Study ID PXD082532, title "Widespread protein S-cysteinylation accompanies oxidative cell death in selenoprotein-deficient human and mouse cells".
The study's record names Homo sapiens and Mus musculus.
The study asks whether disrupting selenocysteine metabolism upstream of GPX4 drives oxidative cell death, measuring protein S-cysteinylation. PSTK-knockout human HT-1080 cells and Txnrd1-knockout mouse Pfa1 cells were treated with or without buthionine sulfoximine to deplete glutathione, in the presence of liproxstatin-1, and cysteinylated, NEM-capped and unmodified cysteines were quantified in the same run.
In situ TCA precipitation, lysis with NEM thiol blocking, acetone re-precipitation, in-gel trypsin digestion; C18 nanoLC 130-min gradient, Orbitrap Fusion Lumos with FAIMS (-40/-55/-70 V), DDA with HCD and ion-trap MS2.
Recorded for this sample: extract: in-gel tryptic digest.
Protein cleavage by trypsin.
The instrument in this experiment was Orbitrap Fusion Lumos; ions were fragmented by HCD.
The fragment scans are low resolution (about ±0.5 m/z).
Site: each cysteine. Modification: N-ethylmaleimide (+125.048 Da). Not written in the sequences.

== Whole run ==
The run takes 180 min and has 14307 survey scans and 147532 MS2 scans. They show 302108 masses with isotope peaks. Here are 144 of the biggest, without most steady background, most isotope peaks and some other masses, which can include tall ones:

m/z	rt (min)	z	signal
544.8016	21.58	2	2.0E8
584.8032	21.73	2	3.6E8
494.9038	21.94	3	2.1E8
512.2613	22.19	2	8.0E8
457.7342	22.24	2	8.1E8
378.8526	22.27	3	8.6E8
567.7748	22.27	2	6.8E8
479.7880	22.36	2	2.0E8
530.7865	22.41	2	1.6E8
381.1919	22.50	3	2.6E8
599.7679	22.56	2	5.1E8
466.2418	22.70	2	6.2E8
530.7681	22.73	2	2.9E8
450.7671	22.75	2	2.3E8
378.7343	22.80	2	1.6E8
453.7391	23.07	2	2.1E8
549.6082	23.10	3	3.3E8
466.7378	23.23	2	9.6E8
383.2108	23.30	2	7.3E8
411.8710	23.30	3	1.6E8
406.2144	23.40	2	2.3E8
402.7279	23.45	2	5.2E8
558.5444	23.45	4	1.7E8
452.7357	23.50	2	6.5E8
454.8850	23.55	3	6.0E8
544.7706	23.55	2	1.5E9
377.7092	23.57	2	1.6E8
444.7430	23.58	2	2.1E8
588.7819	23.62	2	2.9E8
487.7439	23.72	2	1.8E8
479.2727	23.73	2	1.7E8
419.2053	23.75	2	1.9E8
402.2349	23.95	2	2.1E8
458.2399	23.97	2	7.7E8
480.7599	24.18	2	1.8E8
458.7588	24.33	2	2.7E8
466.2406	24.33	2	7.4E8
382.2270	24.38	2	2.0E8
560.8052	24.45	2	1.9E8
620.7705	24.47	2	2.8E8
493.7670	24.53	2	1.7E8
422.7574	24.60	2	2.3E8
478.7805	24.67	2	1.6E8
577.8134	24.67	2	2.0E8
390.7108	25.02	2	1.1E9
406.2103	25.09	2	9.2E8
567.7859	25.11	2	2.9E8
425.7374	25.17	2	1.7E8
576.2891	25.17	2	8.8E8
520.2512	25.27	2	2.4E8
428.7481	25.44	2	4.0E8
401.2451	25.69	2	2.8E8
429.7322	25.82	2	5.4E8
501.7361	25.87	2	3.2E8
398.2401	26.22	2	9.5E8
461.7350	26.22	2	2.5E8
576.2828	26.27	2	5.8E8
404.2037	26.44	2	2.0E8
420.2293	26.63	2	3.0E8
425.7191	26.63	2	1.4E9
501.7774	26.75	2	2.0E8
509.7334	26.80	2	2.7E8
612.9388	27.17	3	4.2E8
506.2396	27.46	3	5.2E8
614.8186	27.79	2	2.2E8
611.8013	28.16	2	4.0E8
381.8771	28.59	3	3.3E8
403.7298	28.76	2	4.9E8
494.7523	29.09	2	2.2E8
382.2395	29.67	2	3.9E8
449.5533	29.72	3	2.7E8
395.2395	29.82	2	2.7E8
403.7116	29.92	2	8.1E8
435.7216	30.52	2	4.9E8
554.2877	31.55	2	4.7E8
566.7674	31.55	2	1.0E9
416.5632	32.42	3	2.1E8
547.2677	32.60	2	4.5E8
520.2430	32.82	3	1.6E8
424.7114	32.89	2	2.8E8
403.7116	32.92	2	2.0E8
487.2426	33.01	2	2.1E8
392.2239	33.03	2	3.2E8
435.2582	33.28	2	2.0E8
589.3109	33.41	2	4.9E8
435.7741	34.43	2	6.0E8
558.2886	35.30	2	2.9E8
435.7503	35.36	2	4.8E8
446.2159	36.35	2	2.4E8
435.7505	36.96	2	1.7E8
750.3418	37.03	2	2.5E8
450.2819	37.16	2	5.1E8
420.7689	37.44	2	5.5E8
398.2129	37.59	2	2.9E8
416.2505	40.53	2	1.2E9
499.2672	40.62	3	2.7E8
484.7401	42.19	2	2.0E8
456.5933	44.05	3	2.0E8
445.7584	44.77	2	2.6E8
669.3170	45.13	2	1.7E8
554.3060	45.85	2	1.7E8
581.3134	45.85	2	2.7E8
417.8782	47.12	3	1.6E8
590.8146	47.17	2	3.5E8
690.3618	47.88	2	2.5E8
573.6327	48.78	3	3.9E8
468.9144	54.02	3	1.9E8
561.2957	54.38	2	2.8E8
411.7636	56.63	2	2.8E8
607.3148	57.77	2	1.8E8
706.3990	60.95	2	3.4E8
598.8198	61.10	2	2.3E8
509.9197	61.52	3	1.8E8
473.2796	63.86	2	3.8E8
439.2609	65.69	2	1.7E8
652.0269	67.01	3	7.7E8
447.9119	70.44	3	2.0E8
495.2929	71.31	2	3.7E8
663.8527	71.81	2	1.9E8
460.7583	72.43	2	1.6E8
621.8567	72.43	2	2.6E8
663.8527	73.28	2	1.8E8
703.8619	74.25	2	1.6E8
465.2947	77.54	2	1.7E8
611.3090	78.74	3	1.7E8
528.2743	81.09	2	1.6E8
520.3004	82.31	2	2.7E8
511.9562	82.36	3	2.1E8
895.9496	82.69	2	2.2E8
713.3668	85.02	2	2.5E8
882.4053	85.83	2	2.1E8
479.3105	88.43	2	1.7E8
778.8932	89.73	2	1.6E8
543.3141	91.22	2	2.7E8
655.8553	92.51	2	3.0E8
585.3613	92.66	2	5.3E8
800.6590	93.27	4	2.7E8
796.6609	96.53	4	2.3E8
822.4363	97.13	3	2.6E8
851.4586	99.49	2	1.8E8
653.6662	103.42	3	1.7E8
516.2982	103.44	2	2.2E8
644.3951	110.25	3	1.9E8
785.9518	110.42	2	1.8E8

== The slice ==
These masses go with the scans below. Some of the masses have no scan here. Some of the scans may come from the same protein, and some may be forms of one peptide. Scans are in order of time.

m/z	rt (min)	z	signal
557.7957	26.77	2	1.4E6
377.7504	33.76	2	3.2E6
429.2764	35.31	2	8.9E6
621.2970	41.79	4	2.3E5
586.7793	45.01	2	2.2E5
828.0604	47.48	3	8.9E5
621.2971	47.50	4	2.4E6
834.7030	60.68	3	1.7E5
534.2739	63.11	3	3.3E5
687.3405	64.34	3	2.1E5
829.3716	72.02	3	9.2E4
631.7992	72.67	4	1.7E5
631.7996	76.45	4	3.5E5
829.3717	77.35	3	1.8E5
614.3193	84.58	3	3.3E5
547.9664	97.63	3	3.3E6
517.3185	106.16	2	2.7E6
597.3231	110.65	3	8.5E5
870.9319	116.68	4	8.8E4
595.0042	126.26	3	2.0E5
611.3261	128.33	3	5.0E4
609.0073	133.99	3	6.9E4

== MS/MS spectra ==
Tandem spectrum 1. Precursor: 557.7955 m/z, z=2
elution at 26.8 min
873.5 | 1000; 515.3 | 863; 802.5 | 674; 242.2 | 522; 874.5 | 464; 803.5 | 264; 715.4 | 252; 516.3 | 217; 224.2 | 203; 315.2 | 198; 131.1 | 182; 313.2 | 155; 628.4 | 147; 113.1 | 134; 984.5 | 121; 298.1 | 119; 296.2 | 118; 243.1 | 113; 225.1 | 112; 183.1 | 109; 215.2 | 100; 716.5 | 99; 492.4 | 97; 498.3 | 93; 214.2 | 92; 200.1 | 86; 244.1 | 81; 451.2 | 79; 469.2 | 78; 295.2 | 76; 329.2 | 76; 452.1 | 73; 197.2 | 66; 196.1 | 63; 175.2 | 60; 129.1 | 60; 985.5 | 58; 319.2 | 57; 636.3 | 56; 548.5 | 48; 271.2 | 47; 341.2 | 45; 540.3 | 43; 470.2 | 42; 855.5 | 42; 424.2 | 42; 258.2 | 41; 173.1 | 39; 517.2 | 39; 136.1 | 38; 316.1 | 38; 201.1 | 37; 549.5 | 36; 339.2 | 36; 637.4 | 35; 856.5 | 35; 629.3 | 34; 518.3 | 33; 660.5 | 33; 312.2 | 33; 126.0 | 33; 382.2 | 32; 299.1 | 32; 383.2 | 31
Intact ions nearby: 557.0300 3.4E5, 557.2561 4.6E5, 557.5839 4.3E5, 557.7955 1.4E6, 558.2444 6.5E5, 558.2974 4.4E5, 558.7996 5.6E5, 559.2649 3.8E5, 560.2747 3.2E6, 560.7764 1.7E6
Fragment assignments: {"y1 +R": 175.2, "y3 +GS": 319.2, "y5 +PV": 515.3, "y5++": 258.2, "y6 +I": 628.4, "y6++": 315.2, "y7 +S": 715.4, "y8 +S": 802.5, "y9 +A": 873.5, "b2 +[Acetyl]-AQ": 242.2, "b3 +A": 313.2, "y5-NH3": 498.3, "y9-H2O": 855.5, "y10-NH3": 984.5, "y10-H2O++": 492.4, "b2-H2O": 224.2, "b3-H2O": 295.2, "b3-NH3": 296.2, "b4-H2O": 382.2, "b5-H2O": 469.2, "a2": 214.2, "y5 iso1": 516.3, "y6 iso1": 629.3, "y7 iso1": 716.5, "y8 iso1": 803.5, "y9 iso1": 874.5, "y10-NH3 iso1": 985.5}
Plausible peptides:
  [Acetyl]-AQASSIPVGSR, 55%
From: Tubulin-folding cofactor B (TBCB, Q99426, Homo sapiens), if the peptide is right

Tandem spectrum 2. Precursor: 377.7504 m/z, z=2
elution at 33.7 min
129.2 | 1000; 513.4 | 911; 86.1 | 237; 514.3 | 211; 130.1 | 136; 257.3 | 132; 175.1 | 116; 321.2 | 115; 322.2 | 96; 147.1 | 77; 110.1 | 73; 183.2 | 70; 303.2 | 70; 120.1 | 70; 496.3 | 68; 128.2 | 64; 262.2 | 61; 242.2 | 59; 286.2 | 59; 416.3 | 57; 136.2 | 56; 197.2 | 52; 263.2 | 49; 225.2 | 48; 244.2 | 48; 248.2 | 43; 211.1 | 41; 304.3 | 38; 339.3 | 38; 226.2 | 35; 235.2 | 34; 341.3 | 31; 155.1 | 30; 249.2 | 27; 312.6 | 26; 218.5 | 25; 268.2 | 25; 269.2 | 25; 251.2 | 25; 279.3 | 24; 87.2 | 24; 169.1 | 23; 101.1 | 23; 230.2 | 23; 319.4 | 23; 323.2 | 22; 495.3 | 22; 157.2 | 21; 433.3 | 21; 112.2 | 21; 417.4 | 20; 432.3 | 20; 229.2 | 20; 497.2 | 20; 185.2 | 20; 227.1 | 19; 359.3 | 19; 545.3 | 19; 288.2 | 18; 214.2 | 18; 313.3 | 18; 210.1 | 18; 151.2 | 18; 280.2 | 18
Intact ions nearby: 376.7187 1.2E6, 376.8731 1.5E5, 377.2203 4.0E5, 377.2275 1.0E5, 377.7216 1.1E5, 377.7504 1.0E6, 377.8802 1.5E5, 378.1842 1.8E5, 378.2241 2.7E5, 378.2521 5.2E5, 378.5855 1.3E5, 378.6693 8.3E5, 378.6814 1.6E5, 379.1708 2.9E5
Fragment assignments: {"y1 +K": 147.1, "y2 +R": 303.2, "y3 +L": 416.3, "y4 +P": 513.4, "y4++": 257.3, "b3 +GAI": 242.2, "b4 +P": 339.3, "y2-NH3": 286.2, "b4-H2O": 321.2, "a2": 101.1, "b2 or y1-H2O": 129.2, "imm(L/I)": 86.1, "y3 iso1": 417.4, "y4 iso1": 514.3}
Plausible peptides:
  GAIPLRK, 50%
  GAIPIRK, 50%
I/L variants: identical fragment masses.
From: C-C motif chemokine 17 (CCL17, Q92583, Homo sapiens)

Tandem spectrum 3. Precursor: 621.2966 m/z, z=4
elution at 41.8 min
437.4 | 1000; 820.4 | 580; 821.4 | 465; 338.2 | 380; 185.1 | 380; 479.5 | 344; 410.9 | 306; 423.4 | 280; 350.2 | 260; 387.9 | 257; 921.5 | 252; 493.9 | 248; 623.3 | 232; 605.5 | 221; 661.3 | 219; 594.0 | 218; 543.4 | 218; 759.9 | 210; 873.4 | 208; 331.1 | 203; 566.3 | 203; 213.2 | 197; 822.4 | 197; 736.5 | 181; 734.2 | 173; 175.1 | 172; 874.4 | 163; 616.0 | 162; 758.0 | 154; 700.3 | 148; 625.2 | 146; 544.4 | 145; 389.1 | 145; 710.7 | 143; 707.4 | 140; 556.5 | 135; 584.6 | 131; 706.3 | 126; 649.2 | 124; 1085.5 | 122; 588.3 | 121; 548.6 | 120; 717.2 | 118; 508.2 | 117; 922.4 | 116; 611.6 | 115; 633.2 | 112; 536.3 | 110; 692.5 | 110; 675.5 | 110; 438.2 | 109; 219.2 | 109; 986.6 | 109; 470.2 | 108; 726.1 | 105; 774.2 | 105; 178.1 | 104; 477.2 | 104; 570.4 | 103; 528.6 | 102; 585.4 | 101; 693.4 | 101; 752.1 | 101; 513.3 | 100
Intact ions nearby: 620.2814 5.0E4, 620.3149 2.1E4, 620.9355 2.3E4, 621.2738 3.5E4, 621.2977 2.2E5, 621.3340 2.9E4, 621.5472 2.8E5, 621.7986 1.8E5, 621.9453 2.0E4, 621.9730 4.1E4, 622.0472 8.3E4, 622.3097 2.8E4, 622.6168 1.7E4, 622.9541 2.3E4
Fragment assignments: {"y1 +R": 175.1, "y2 +Y": 338.2, "y3++ +V": 219.2, "y4 +E": 566.3, "y5 +G": 623.3, "y8++ +TNT": 470.2, "b2 +VL": 213.2, "b3 +H": 350.2, "b7": 736.5, "b8 +H": 873.4, "b9 +I": 986.6, "b9++": 493.9, "b10 +V": 1085.5, "b10++": 543.4, "b11++ +T": 594.0, "y7-H2O": 820.4, "a2": 185.1, "y3 or b8++": 437.4, "y8-H2O or b16-H2O++": 921.5}
Plausible peptides:
  VLHEAEGHIVTCETNTGEVYR, 99%
From: Small nuclear ribonucleoprotein Sm D3 (SNRPD3, P62318, Homo sapiens)

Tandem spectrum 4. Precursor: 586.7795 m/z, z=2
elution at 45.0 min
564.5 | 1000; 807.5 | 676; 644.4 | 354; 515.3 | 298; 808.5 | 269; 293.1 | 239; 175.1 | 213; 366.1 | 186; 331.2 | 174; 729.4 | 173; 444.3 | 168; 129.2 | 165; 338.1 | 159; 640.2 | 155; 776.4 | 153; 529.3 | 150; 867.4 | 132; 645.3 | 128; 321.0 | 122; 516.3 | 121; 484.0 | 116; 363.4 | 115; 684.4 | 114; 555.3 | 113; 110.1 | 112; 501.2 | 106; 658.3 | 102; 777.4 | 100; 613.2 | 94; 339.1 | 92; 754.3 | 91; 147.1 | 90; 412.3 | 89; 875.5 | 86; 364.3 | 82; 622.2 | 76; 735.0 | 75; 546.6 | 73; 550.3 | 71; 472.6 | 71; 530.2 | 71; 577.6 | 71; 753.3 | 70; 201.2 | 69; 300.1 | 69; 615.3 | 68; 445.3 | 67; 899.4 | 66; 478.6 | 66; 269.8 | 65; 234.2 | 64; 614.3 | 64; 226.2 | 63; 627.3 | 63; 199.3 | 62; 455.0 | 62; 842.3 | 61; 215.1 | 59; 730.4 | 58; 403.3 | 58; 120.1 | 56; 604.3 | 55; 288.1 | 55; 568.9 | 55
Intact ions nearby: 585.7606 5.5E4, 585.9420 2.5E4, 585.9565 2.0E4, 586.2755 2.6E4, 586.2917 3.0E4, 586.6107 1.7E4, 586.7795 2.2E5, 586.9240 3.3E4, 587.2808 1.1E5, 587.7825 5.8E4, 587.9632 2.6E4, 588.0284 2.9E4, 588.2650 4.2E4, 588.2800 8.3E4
Fragment assignments: {"y1 +R": 175.1, "y3 +GV": 331.2, "y4 +L": 444.3, "y5 +A": 515.3, "y6 +E": 644.4, "y7 +Y": 807.5, "b2 +CH": 366.1, "b3 +Y": 529.3, "b4 +E": 658.3, "b5 +A": 729.4, "b6 +L": 842.3, "b7 +G": 899.4, "y6-NH3": 627.3, "b4-H2O": 640.2, "a1": 201.2, "a2": 338.1, "a3": 501.2, "imm(H)": 110.1, "y4 iso1": 445.3, "y5 iso1": 516.3, "b3 iso1": 530.2, "y6 iso1": 645.3, "b5 iso1": 730.4, "y7 iso1": 808.5}
Plausible peptides:
  CHYEALGVR, 99%
From: DnaJ homolog subfamily C member 21 (DNAJC21, Q5F1R6, Homo sapiens)

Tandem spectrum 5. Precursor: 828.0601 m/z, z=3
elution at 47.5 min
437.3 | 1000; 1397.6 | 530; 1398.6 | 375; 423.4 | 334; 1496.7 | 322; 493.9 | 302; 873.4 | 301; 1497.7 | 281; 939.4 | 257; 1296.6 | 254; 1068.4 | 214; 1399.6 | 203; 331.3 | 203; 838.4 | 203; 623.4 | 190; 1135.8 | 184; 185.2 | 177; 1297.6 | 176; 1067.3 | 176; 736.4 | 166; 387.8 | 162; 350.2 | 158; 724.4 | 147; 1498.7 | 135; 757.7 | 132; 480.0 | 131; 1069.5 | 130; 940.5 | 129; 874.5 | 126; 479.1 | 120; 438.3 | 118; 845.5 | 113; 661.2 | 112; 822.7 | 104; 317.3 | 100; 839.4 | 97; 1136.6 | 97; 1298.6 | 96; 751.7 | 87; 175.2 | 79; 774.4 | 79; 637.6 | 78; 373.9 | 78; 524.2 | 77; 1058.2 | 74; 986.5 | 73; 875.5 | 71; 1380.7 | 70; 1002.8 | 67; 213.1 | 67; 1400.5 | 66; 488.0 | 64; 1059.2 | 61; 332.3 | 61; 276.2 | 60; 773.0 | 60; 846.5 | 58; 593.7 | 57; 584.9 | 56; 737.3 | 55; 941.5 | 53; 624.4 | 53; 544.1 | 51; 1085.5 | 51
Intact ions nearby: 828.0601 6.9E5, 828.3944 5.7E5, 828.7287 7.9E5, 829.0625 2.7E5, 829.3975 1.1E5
Same neutral mass as scan 3, at another charge, but 6 min later. The peaks in common include scan 3's b3, b7, b8, b9, b9++, b10, y1 and y5.
Fragment assignments: {"y1 +R": 175.2, "y3 +VY": 437.3, "y5 +GE": 623.4, "y6 +T": 724.4, "y7 +N": 838.4, "y8 +T": 939.4, "y9 +E": 1068.4, "y10 +C": 1296.6, "y11 +T": 1397.6, "y12 +V": 1496.7, "y17++": 1002.8, "y18++ +E": 1067.3, "y19++ +H": 1135.8, "y19+++": 757.7, "b2 +VL": 213.1, "b3 +H": 350.2, "b7": 736.4, "b8 +H": 873.4, "b9 +I": 986.5, "b9++": 493.9, "b10 +V": 1085.5, "y11-NH3": 1380.7, "y18-H2O++": 1058.2, "b11-H2O++": 584.9, "a2": 185.2, "a8": 845.5, "y3 iso1": 438.3, "y5 iso1": 624.4, "b7 iso1": 737.3, "y7 iso1": 839.4, "b8 iso1": 874.5, "y8 iso1": 940.5, "y9 iso1": 1069.5, "y10 iso1": 1297.6, "y11 iso1": 1398.6, "y12 iso1": 1497.7}
Plausible peptides:
  VLHEAEGHIVTCETNTGEVYR, 99%
From: Small nuclear ribonucleoprotein Sm D3 (SNRPD3, P62318, Homo sapiens)

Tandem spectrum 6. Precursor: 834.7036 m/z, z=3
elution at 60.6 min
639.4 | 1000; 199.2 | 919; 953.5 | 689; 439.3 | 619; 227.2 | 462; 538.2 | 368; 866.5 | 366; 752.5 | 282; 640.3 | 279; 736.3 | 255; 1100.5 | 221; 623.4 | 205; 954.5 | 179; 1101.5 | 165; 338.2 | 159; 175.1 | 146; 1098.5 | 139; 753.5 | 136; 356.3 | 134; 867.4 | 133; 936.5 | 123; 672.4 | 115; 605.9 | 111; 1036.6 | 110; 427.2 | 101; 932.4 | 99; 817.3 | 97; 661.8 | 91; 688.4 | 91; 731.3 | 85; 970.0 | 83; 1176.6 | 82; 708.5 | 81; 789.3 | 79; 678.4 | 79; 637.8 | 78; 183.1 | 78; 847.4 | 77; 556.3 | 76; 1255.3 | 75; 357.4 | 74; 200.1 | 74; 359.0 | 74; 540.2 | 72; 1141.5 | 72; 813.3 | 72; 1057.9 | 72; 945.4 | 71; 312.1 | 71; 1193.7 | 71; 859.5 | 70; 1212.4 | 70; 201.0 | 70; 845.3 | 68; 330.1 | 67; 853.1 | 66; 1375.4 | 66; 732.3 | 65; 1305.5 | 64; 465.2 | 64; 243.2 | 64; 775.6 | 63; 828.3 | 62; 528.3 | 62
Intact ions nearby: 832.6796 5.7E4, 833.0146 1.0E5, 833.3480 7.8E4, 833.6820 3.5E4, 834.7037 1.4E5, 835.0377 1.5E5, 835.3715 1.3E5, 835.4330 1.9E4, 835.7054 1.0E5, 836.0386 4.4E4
Fragment assignments: {"y1 +R": 175.1, "y2 +Y": 338.2, "y3 +T": 439.3, "y4 +V": 538.2, "y5 +T": 639.4, "y6 +I": 752.5, "y7 +N": 866.5, "y8 +S": 953.5, "y9 +M[Oxidation]": 1100.5, "y13++": 859.5, "b2 +LI": 227.2, "b3 +E": 356.3, "b4 +A": 427.2, "b5 +E": 556.3, "b8 +DNM[Oxidation]": 932.4, "b10++ +NC": 637.8, "y8-NH3": 936.5, "y10-H2O++": 605.9, "a2": 199.2, "a5": 528.3, "y5 iso1": 640.3, "y6 iso1": 753.5, "y7 iso1": 867.4, "y8 iso1": 954.5, "y9 iso1": 1101.5}
Plausible peptides:
  LIEAEDNM[Oxidation]NCQM[Oxidation]SNITVTYR, 99%
From: Small nuclear ribonucleoprotein Sm D3 (SNRPD3, P62318, Homo sapiens)

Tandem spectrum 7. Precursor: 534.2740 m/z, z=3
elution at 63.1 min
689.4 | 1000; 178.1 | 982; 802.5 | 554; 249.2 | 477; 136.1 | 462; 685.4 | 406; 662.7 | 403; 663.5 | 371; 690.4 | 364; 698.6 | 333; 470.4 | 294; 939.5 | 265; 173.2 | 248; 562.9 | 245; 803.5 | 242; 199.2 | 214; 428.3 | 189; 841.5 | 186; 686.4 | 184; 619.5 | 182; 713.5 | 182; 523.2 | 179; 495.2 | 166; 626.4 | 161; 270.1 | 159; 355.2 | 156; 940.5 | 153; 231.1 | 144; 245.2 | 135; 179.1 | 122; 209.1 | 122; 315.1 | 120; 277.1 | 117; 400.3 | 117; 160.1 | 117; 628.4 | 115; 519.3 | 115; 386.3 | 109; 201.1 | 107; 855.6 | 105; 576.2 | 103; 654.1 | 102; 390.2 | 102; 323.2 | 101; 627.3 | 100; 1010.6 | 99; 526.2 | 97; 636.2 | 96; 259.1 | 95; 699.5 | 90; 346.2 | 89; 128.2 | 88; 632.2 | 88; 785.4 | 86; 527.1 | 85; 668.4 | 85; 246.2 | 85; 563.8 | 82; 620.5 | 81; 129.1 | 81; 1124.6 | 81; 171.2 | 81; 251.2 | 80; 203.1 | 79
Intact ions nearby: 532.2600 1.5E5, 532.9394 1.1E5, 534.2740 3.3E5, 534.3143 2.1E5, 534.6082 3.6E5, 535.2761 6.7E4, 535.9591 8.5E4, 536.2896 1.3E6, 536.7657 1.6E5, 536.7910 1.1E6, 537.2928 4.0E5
Fragment assignments: {"y3 +QSR": 390.2, "y4 +E": 519.3, "y5 +I": 632.2, "y6 +G": 689.4, "y7 +L": 802.5, "y8 +H": 939.5, "y8++": 470.4, "y9 +A": 1010.6, "y10 +N": 1124.6, "y10++": 562.9, "y11++ +I": 619.5, "y12++ +S": 662.7, "y13++ +A": 698.6, "b2 +[Acetyl]-YA": 277.1, "b7++": 400.3, "y2-NH3": 245.2, "y4-H2O++": 251.2, "b2-H2O": 259.1, "b3-H2O": 346.2, "a1": 178.1, "a2": 249.2, "imm(Y)": 136.1, "y6 iso1": 690.4, "y7 iso1": 803.5, "y8 iso1": 940.5}
Plausible peptides:
  [Acetyl]-YASINAHLGIEQSR, 85%
From: Casein kinase I isoform alpha (CSNK1A1, P48729, Homo sapiens) (or a close relative)

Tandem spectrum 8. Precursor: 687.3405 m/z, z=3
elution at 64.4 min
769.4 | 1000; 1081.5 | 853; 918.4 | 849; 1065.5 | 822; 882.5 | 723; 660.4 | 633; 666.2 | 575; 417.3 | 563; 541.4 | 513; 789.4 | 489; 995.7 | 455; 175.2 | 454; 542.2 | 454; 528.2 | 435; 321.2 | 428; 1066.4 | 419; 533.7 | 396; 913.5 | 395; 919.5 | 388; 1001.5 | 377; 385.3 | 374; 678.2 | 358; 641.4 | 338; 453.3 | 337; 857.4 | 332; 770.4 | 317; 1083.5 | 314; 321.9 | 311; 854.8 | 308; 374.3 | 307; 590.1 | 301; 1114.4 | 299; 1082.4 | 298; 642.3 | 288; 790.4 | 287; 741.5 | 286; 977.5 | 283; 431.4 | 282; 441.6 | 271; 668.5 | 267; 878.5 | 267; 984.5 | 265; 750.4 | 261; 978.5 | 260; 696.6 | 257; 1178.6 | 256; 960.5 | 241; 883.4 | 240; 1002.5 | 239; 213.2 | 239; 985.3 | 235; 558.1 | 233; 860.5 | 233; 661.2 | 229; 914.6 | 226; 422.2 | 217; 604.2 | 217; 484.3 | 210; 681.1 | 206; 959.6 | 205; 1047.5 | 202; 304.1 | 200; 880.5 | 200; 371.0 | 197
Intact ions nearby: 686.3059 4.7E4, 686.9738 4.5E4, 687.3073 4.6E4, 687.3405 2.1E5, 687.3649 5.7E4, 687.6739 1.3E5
Fragment assignments: {"y1 +R": 175.2, "y2 +E": 304.1, "y3 +L": 417.3, "y5 +QD": 660.4, "y6 +E": 789.4, "y7 +E": 918.4, "y8 +M[Oxidation]": 1065.5, "y8++": 533.7, "y9 +L": 1178.6, "y9++": 590.1, "b4": 528.2, "b5 +L": 641.4, "b5++": 321.2, "b6 +Q": 769.4, "b6++": 385.3, "b7 +L": 882.5, "b8 +L": 995.7, "y8-H2O": 1047.5, "y5 iso1": 661.2, "b6 iso1": 770.4, "y6 iso1": 790.4, "b7 iso1": 883.4, "y7 iso1": 919.5, "y8 iso1": 1066.4}
Plausible peptides:
  RQDQLQLLM[Oxidation]EEQDLER, 99%
From: EH domain-binding protein 1-like protein 1 (EHBP1L1, Q8N3D4, Homo sapiens)

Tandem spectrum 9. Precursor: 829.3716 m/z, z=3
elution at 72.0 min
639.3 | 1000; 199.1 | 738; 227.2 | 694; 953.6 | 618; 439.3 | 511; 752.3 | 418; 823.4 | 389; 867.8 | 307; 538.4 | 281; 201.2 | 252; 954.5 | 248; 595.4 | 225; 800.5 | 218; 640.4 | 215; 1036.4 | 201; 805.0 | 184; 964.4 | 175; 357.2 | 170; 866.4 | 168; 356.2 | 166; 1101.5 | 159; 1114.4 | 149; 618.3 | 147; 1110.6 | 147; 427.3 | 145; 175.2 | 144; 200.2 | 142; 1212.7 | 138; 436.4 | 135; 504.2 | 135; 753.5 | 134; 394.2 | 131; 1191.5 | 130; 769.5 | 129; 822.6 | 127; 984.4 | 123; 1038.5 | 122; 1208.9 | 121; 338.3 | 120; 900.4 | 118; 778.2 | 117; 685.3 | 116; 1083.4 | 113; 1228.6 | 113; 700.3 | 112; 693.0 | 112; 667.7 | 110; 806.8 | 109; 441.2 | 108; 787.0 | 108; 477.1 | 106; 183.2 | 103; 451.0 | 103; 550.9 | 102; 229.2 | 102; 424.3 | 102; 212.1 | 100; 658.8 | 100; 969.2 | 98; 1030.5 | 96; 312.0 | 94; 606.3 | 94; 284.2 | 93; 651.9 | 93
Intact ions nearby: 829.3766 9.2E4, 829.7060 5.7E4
Compared with scan 6, this peptide measures about 16.00 Da lighter. Recurring here: that scan's y1, y2, y3, y4, y5, y6, y7 and y8.
Fragment assignments: {"y1 +R": 175.2, "y2 +Y": 338.3, "y3 +T": 439.3, "y4 +V": 538.4, "y5 +T": 639.3, "y6 +I": 752.3, "y7 +N": 866.4, "y8 +S": 953.6, "y9++ +M[Oxidation]": 550.9, "y10 +Q": 1228.6, "b2 +LI": 227.2, "b3 +E": 356.2, "b4 +A": 427.3, "b14++": 867.8, "a2": 199.1, "b9 or y16++": 1030.5, "precursor-H2O+++": 823.4, "y5 iso1": 640.4, "y6 iso1": 753.5, "y8 iso1": 954.5}
Plausible peptides:
  LIEAEDNMNCQM[Oxidation]SNITVTYR, 80%
  LIEAEDNM[Oxidation]NCQMSNITVTYR, 15%
The doubt is over which residue is modified.
From: Small nuclear ribonucleoprotein Sm D3 (SNRPD3, P62318, Homo sapiens)

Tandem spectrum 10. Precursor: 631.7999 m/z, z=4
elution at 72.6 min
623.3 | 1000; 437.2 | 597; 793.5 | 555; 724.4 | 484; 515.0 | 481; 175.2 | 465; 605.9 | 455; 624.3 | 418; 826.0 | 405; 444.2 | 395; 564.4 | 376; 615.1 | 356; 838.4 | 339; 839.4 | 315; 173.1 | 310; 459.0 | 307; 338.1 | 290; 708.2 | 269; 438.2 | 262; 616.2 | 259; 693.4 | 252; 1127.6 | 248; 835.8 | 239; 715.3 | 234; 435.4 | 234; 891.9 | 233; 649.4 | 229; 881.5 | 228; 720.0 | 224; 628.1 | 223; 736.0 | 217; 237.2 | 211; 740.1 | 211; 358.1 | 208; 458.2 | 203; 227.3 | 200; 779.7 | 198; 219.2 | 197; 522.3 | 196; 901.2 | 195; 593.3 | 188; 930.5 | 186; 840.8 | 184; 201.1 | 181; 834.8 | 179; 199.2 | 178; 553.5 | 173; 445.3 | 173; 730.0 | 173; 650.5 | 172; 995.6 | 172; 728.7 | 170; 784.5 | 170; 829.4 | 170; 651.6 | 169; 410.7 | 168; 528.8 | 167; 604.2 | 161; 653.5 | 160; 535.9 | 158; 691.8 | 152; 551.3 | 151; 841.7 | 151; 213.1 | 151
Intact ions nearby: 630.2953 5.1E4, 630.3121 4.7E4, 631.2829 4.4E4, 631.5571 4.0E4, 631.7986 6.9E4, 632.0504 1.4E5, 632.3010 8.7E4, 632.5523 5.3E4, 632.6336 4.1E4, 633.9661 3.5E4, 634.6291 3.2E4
Fragment assignments: no assignments
Plausible peptides: no peptide assigned

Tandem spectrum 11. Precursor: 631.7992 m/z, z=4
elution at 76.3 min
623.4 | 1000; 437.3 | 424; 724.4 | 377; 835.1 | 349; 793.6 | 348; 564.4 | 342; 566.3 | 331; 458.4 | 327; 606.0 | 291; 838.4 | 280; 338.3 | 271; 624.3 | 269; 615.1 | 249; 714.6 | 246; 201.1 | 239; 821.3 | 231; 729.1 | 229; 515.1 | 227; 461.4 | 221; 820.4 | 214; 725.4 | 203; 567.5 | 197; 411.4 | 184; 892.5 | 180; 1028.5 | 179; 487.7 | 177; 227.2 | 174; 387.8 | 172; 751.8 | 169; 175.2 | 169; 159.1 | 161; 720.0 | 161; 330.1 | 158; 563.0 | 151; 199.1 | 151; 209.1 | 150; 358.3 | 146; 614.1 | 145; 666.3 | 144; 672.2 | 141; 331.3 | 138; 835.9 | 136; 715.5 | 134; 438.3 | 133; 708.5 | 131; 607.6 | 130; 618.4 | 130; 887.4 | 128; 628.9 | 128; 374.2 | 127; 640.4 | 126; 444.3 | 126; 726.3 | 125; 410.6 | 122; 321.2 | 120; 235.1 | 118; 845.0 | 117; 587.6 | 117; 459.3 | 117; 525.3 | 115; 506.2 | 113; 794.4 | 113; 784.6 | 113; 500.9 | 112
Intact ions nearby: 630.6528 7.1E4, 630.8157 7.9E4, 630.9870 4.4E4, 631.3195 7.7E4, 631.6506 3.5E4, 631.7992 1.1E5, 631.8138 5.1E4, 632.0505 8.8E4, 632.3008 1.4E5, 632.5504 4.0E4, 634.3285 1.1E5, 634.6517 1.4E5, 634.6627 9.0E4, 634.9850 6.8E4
Against scan 5, the neutral mass is about 42.01 Da heavier. Shared peaks include scan 5's y1, y3, y5, y6 and y7. Shifted by that mass: scan 5's b9 to 1028.5.
Fragment assignments: {"y1 +R": 175.2, "y2 +Y": 338.3, "y3 +V": 437.3, "y4 +E": 566.3, "y5 +G": 623.4, "y6 +T": 724.4, "y7 +N": 838.4, "b8++": 458.4, "b9 +I": 1028.5, "b10++ +V": 564.4, "b11++ +T": 615.1, "b12++ +C": 729.1, "b13++ +E": 793.6, "y2-NH3": 321.2, "b11-H2O++": 606.0, "b12-H2O++": 720.0, "b14-H2O++": 835.1, "a2": 227.2, "a8": 887.4, "y3 iso1": 438.3, "y5 iso1": 624.3, "y6 iso1": 725.4}
Plausible peptides:
  [Acetyl]-VLHEAEGHIVTCETNTGEVYR, 70%
From: Small nuclear ribonucleoprotein Sm D3 (SNRPD3, P62318, Homo sapiens), if the peptide is right

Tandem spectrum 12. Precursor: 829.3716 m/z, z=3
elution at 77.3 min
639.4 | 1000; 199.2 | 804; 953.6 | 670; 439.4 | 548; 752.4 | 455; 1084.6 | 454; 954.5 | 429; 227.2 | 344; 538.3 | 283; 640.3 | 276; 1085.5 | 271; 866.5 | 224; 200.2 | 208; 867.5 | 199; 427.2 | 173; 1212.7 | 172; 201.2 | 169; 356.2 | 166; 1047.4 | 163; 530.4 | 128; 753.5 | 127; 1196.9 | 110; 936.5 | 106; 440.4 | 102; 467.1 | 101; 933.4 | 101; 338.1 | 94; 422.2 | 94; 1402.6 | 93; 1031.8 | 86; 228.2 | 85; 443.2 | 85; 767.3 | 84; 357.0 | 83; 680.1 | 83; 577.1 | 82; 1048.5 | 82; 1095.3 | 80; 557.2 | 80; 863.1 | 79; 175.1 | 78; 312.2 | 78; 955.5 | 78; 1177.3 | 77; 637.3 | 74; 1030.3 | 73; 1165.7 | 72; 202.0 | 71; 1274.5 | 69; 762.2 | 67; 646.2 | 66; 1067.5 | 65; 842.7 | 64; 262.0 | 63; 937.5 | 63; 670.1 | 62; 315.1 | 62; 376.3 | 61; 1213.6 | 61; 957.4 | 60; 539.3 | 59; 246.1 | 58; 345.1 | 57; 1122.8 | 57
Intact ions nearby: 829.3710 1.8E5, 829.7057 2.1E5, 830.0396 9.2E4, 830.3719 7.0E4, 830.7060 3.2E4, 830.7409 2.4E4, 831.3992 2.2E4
Compared with scan 6, this peptide measures about 16.00 Da lighter. Recurring here: that scan's y1, y2, y3, y4, y5, y6, y7 and y8. Shifted by that mass: scan 6's y9 to 1084.6.
Fragment assignments: {"y1 +R": 175.1, "y2 +Y": 338.1, "y3 +T": 439.4, "y4 +V": 538.3, "y5 +T": 639.4, "y6 +I": 752.4, "y7 +N": 866.5, "y8 +S": 953.6, "y9 +M": 1084.6, "y10 +Q": 1212.7, "y16++": 1030.3, "b2 +LI": 227.2, "b3 +E": 356.2, "b4 +A": 427.2, "b10": 1274.5, "b11 +Q": 1402.6, "y3-NH3": 422.2, "y8-NH3": 936.5, "y9-NH3": 1067.5, "a2": 199.2, "b12++ or b7-H2O": 767.3, "y3 iso1": 440.4, "y4 iso1": 539.3, "y5 iso1": 640.3, "y6 iso1": 753.5, "y8-NH3 iso1": 937.5, "y8 iso1": 954.5, "y9 iso1": 1085.5, "y10 iso1": 1213.6}
Plausible peptides:
  LIEAEDNM[Oxidation]NCQMSNITVTYR, 99%
From: Small nuclear ribonucleoprotein Sm D3 (SNRPD3, P62318, Homo sapiens)

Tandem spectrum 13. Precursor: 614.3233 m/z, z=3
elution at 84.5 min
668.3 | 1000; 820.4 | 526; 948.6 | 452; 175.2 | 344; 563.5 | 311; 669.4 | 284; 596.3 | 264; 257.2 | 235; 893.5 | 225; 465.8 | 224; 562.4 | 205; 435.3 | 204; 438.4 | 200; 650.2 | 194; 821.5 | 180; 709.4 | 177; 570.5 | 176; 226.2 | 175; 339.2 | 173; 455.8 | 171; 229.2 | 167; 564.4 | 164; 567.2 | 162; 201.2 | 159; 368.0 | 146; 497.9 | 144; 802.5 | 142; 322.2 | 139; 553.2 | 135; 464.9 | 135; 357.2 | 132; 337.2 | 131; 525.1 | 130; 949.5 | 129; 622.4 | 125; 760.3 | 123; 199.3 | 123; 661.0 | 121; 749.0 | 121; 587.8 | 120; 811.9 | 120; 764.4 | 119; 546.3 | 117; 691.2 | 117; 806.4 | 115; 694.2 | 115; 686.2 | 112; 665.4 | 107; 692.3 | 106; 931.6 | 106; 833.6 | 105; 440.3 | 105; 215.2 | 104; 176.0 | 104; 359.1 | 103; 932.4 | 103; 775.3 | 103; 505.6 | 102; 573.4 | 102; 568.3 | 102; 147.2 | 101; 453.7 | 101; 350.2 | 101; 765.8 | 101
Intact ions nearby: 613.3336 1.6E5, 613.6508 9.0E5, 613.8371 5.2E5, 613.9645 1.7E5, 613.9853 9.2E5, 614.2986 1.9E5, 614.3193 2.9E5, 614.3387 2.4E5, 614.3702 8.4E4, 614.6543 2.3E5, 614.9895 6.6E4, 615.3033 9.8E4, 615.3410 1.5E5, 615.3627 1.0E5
Fragment assignments: {"y1 +R": 175.2, "y2 +F": 322.2, "y3 +L": 435.3, "y4 +Q": 563.5, "y6 +EQ": 820.4, "y7 +Q": 948.6, "b4": 440.3, "b6 +LD": 668.3, "b8 +PQ": 893.5, "y4-NH3": 546.3, "y6-H2O": 802.5, "b6 iso1": 669.4, "y6 iso1": 821.5, "y7 iso1": 949.5}
Plausible peptides:
  TPLQLDPQQEQQLFR, 99%
From: GAS2-like protein 1 (GAS2L1, Q99501, Homo sapiens)

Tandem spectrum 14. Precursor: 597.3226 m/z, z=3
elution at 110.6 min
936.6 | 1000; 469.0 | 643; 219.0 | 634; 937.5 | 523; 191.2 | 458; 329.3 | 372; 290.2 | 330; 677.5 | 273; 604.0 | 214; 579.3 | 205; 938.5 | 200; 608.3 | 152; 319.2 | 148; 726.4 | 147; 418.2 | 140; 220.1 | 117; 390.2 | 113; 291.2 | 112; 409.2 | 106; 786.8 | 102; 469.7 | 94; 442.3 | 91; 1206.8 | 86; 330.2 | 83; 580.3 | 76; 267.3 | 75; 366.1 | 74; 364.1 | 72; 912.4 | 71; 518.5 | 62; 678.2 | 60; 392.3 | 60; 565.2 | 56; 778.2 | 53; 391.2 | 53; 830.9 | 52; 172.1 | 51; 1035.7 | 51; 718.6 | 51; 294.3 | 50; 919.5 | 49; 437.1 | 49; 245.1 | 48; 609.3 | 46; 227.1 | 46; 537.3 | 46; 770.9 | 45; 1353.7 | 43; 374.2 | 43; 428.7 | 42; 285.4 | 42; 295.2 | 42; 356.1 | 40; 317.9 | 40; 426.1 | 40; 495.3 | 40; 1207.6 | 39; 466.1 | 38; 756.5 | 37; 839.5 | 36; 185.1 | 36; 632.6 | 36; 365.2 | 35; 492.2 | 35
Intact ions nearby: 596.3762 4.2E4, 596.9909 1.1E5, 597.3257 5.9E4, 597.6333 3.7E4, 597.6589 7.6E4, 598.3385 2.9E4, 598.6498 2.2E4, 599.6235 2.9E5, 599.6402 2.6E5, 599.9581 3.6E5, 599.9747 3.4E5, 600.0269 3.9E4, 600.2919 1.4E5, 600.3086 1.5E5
Fragment assignments: {"y3 +PGR": 329.3, "y4 +I": 442.3, "y5 +H": 579.3, "y6 +F": 726.4, "y7 +I": 839.5, "y8 +P": 936.6, "y8++": 469.0, "y9 +V": 1035.7, "y9++": 518.5, "y11 +GN": 1206.8, "y11++": 604.0, "y12 +F": 1353.7, "y12++": 677.5, "y14++ +AF": 786.8, "b2 +FA": 219.0, "b3 +A": 290.2, "b4 +F": 437.1, "y8-NH3": 919.5, "a2": 191.2, "a4": 409.2, "y5 iso1": 580.3, "y8 iso1": 937.5}
Plausible peptides:
  FAAFFGNVPIFHIPGR, 99%
From: Pre-mRNA-splicing factor ATP-dependent RNA helicase PRP16 (DHX38, Q92620, Homo sapiens)

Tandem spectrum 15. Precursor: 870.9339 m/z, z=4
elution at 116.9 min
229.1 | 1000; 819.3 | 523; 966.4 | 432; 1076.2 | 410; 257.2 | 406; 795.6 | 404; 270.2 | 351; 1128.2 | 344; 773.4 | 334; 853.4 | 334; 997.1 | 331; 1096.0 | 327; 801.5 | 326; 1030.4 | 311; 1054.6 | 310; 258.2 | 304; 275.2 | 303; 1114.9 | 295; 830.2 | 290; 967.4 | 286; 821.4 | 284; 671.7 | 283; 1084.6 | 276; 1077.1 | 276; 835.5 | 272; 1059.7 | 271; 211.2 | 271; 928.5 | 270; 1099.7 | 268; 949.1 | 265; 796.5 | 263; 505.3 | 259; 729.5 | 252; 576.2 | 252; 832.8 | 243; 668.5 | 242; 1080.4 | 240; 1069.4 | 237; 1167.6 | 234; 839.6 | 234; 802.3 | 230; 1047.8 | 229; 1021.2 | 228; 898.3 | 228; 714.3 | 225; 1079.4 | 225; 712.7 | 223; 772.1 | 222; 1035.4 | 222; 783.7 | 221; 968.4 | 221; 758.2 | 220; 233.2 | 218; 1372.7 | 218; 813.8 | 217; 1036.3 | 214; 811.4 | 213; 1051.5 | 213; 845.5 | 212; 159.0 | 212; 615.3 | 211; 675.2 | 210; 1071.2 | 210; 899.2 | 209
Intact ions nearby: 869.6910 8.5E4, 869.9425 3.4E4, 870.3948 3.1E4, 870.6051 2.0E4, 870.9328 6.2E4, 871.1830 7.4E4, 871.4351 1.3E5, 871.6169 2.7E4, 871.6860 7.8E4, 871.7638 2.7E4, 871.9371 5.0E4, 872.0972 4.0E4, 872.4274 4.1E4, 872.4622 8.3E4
Fragment assignments: {"y2 +QK": 275.2, "y5 +ADD": 576.2, "y6 +V": 675.2, "y8 +GS": 819.3, "y9 +F": 966.4, "y10 +L": 1079.4, "y14++": 773.4, "y15++ +L": 830.2, "y16++ +H": 898.3, "y18++ +SW": 1035.4, "y25+++": 928.5, "b2 +[Acetyl]-TI": 257.2, "b8-H2O": 853.4, "b10-H2O": 1051.5, "a2": 229.1, "y4 or b4": 505.3, "b21+++ or y8-H2O": 801.5, "y19++ or b19-H2O++": 1084.6, "imm(W)": 159.0, "y9 iso1": 967.4}
Plausible peptides:
  [Acetyl]-TIFTGHTAVVEDVSWHLLHESLFGSVADDQK, 25%
From: Histone-binding protein RBBP4 (RBBP4, Q09028, Homo sapiens), if the peptide is right

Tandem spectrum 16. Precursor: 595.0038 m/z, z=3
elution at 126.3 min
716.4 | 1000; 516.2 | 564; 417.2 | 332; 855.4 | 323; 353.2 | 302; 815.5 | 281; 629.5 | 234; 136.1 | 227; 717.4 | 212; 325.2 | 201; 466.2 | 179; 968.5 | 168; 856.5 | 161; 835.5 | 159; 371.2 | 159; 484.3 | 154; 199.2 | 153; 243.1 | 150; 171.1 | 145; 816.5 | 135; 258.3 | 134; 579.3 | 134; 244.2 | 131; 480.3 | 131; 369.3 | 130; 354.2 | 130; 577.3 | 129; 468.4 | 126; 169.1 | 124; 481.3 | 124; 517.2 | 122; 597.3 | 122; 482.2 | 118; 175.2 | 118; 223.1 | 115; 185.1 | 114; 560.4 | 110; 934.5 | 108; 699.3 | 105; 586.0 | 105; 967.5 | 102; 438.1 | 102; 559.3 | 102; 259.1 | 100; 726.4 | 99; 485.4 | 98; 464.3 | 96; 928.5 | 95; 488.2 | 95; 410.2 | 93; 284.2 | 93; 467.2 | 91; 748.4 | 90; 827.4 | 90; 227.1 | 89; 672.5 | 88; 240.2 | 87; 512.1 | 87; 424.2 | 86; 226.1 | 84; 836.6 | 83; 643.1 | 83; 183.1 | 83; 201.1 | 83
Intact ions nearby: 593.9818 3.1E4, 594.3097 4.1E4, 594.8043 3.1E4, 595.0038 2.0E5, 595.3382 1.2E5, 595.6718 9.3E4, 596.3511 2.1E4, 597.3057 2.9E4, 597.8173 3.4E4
Fragment assignments: {"y1 +R": 175.2, "y3 +NQ": 417.2, "y4 +V": 516.2, "y5 +L": 629.5, "y6 +S": 716.4, "y7 +V": 815.5, "y14++": 827.4, "b3 +EQL": 371.2, "b4 +L": 484.3, "b5 +L": 597.3, "b6 +E": 726.4, "b7 +E": 855.4, "b8 +L": 968.5, "y6-NH3": 699.3, "b3-H2O": 353.2, "b4-H2O": 466.2, "b5-H2O": 579.3, "y4 iso1": 517.2, "y6 iso1": 717.4, "y7 iso1": 816.5, "b7 iso1": 856.5}
Plausible peptides:
  EQLLLEELVSLVNQR, 99%
From: EH domain-binding protein 1-like protein 1 (EHBP1L1, Q8N3D4, Homo sapiens)

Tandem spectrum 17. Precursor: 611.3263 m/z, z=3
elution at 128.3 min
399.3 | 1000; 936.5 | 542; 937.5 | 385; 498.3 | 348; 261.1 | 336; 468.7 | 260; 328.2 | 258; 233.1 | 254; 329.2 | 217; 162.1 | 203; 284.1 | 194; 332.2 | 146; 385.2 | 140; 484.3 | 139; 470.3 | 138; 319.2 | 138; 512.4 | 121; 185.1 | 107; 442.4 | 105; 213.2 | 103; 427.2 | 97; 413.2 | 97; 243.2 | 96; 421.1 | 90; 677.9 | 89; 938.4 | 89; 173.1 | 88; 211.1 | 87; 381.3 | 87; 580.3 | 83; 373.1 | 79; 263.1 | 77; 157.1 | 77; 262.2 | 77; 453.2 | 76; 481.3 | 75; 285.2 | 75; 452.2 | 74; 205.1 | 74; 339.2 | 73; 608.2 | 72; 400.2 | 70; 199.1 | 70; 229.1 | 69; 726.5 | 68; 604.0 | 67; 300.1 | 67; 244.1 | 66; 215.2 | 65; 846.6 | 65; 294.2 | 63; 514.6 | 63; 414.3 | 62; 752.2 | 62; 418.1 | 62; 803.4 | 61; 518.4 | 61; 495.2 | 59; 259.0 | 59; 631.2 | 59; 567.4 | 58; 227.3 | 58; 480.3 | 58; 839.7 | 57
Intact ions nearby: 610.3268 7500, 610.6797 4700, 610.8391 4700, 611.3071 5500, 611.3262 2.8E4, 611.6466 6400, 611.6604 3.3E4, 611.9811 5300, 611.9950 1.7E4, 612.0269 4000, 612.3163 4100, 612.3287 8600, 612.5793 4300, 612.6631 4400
Against scan 14, the neutral mass is about 42.01 Da heavier. Shared peaks include that scan's y4, y6, y7, y8, y8++, y9++ and y11++. Shifted by that mass: that scan's b2 to 261.1, b3 to 332.2.
Fragment assignments: {"y4": 442.4, "y6 +FH": 726.5, "y7 +I": 839.7, "y8 +P": 936.5, "y8++": 468.7, "y9++ +V": 518.4, "y11++ +GN": 604.0, "b2 +[Acetyl]-FA": 261.1, "b3 +A": 332.2, "b7++": 399.3, "y1-H2O": 157.1, "y2-NH3": 215.2, "b2-H2O": 243.2, "a1": 162.1, "a2": 233.1, "y8 iso1": 937.5}
Plausible peptides:
  [Acetyl]-FAAFFGNVPIFHIPGR, 80%
From: Pre-mRNA-splicing factor ATP-dependent RNA helicase PRP16 (DHX38, Q92620, Homo sapiens), if the peptide is right

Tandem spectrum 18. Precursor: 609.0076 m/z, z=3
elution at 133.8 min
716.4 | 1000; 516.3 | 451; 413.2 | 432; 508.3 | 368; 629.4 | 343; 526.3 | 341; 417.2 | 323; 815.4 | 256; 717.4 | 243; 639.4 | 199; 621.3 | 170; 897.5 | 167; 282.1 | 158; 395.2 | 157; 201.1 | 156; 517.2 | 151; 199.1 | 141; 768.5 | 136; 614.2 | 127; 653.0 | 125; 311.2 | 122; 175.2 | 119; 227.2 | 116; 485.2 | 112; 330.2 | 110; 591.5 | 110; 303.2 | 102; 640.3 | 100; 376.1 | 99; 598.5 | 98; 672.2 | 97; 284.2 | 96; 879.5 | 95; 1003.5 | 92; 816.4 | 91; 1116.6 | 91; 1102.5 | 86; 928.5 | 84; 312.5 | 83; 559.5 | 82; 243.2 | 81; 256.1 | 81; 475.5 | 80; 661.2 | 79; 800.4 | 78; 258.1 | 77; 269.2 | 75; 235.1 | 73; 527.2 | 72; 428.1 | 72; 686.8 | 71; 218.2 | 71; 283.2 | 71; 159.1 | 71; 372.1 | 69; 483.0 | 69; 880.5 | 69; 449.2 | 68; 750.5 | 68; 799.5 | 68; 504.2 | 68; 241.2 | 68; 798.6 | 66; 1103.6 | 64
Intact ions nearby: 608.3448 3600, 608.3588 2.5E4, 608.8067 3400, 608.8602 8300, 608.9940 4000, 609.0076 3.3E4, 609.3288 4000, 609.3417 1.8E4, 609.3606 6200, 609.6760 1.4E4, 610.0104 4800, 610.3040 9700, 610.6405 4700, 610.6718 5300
Compared with scan 16, the neutral mass is about 42.01 Da heavier. The peaks in common include scan 16's y1, y3, y4, y5, y6 and y7. Shifted by that mass: scan 16's b3 to 413.2, b4 to 526.3, b5 to 639.4, b6 to 768.5, b7 to 897.5.
Fragment assignments: {"y1 +R": 175.2, "y2 +Q": 303.2, "y3 +N": 417.2, "y4 +V": 516.3, "y5 +L": 629.4, "y6 +S": 716.4, "y7 +V": 815.4, "y8 +L": 928.5, "b3 +[Acetyl]-EQL": 413.2, "b4 +L": 526.3, "b5 +L": 639.4, "b6 +E": 768.5, "b7 +E": 897.5, "b7++": 449.2, "b2-H2O": 282.1, "b3-H2O": 395.2, "b4-H2O": 508.3, "b5-H2O": 621.3, "b6-H2O": 750.5, "b7-H2O": 879.5, "y4 iso1": 517.2, "b4 iso1": 527.2, "b5 iso1": 640.3, "y6 iso1": 717.4, "y7 iso1": 816.4, "b7-H2O iso1": 880.5}
Plausible peptides:
  [Acetyl]-EQLLLEELVSLVNQR, 75%
From: EH domain-binding protein 1-like protein 1 (EHBP1L1, Q8N3D4, Homo sapiens), if the peptide is right

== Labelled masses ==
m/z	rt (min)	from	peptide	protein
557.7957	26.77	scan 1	[Acetyl]-AQASSIPVGSR (uncertain)	TBCB, if the peptide is right
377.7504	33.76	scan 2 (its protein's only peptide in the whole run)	GAIPLRK (I or L uncertain)	CCL17 (rests on one peptide)
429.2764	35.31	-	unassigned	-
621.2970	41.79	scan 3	VLHEAEGHIVTCETNTGEVYR	SNRPD3
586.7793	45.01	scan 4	CHYEALGVR	DNAJC21
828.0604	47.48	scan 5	VLHEAEGHIVTCETNTGEVYR	SNRPD3
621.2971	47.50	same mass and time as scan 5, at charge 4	VLHEAEGHIVTCETNTGEVYR	SNRPD3
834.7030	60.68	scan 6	LIEAEDNM[Oxidation]NCQM[Oxidation]SNITVTYR	SNRPD3
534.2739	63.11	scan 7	[Acetyl]-YASINAHLGIEQSR	CSNK1A1 (or a close relative)
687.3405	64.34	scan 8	RQDQLQLLM[Oxidation]EEQDLER	EHBP1L1
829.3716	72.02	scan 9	LIEAEDNMNCQM[Oxidation]SNITVTYR (site uncertain)	SNRPD3
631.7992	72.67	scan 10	unassigned	-
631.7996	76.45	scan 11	[Acetyl]-VLHEAEGHIVTCETNTGEVYR (uncertain)	SNRPD3, if the peptide is right
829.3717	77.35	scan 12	LIEAEDNM[Oxidation]NCQMSNITVTYR	SNRPD3
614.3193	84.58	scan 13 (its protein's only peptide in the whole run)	TPLQLDPQQEQQLFR	GAS2L1 (rests on one peptide)
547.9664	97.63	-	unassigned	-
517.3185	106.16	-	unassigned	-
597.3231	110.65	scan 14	FAAFFGNVPIFHIPGR	DHX38
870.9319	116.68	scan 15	[Acetyl]-TIFTGHTAVVEDVSWHLLHESLFGSVADDQK (only a guess)	RBBP4, if the peptide is right
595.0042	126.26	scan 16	EQLLLEELVSLVNQR	EHBP1L1
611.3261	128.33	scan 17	[Acetyl]-FAAFFGNVPIFHIPGR (uncertain)	DHX38, if the peptide is right
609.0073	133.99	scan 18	[Acetyl]-EQLLLEELVSLVNQR (uncertain)	EHBP1L1, if the peptide is right

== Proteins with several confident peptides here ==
- Scans 3, 5, 6, 9 and 12: 2 peptides of Small nuclear ribonucleoprotein Sm D3 (SNRPD3, P62318, Homo sapiens). These scans cover residues 9-29 and 32-51 of its 126 residues. Scan 11 may belong here too.
- Scans 8 and 16: 2 peptides of EH domain-binding protein 1-like protein 1 (EHBP1L1, Q8N3D4, Homo sapiens). These scans cover residues 1421-1436 and 1464-1478 of its 1523 residues. Scan 18 may belong here too.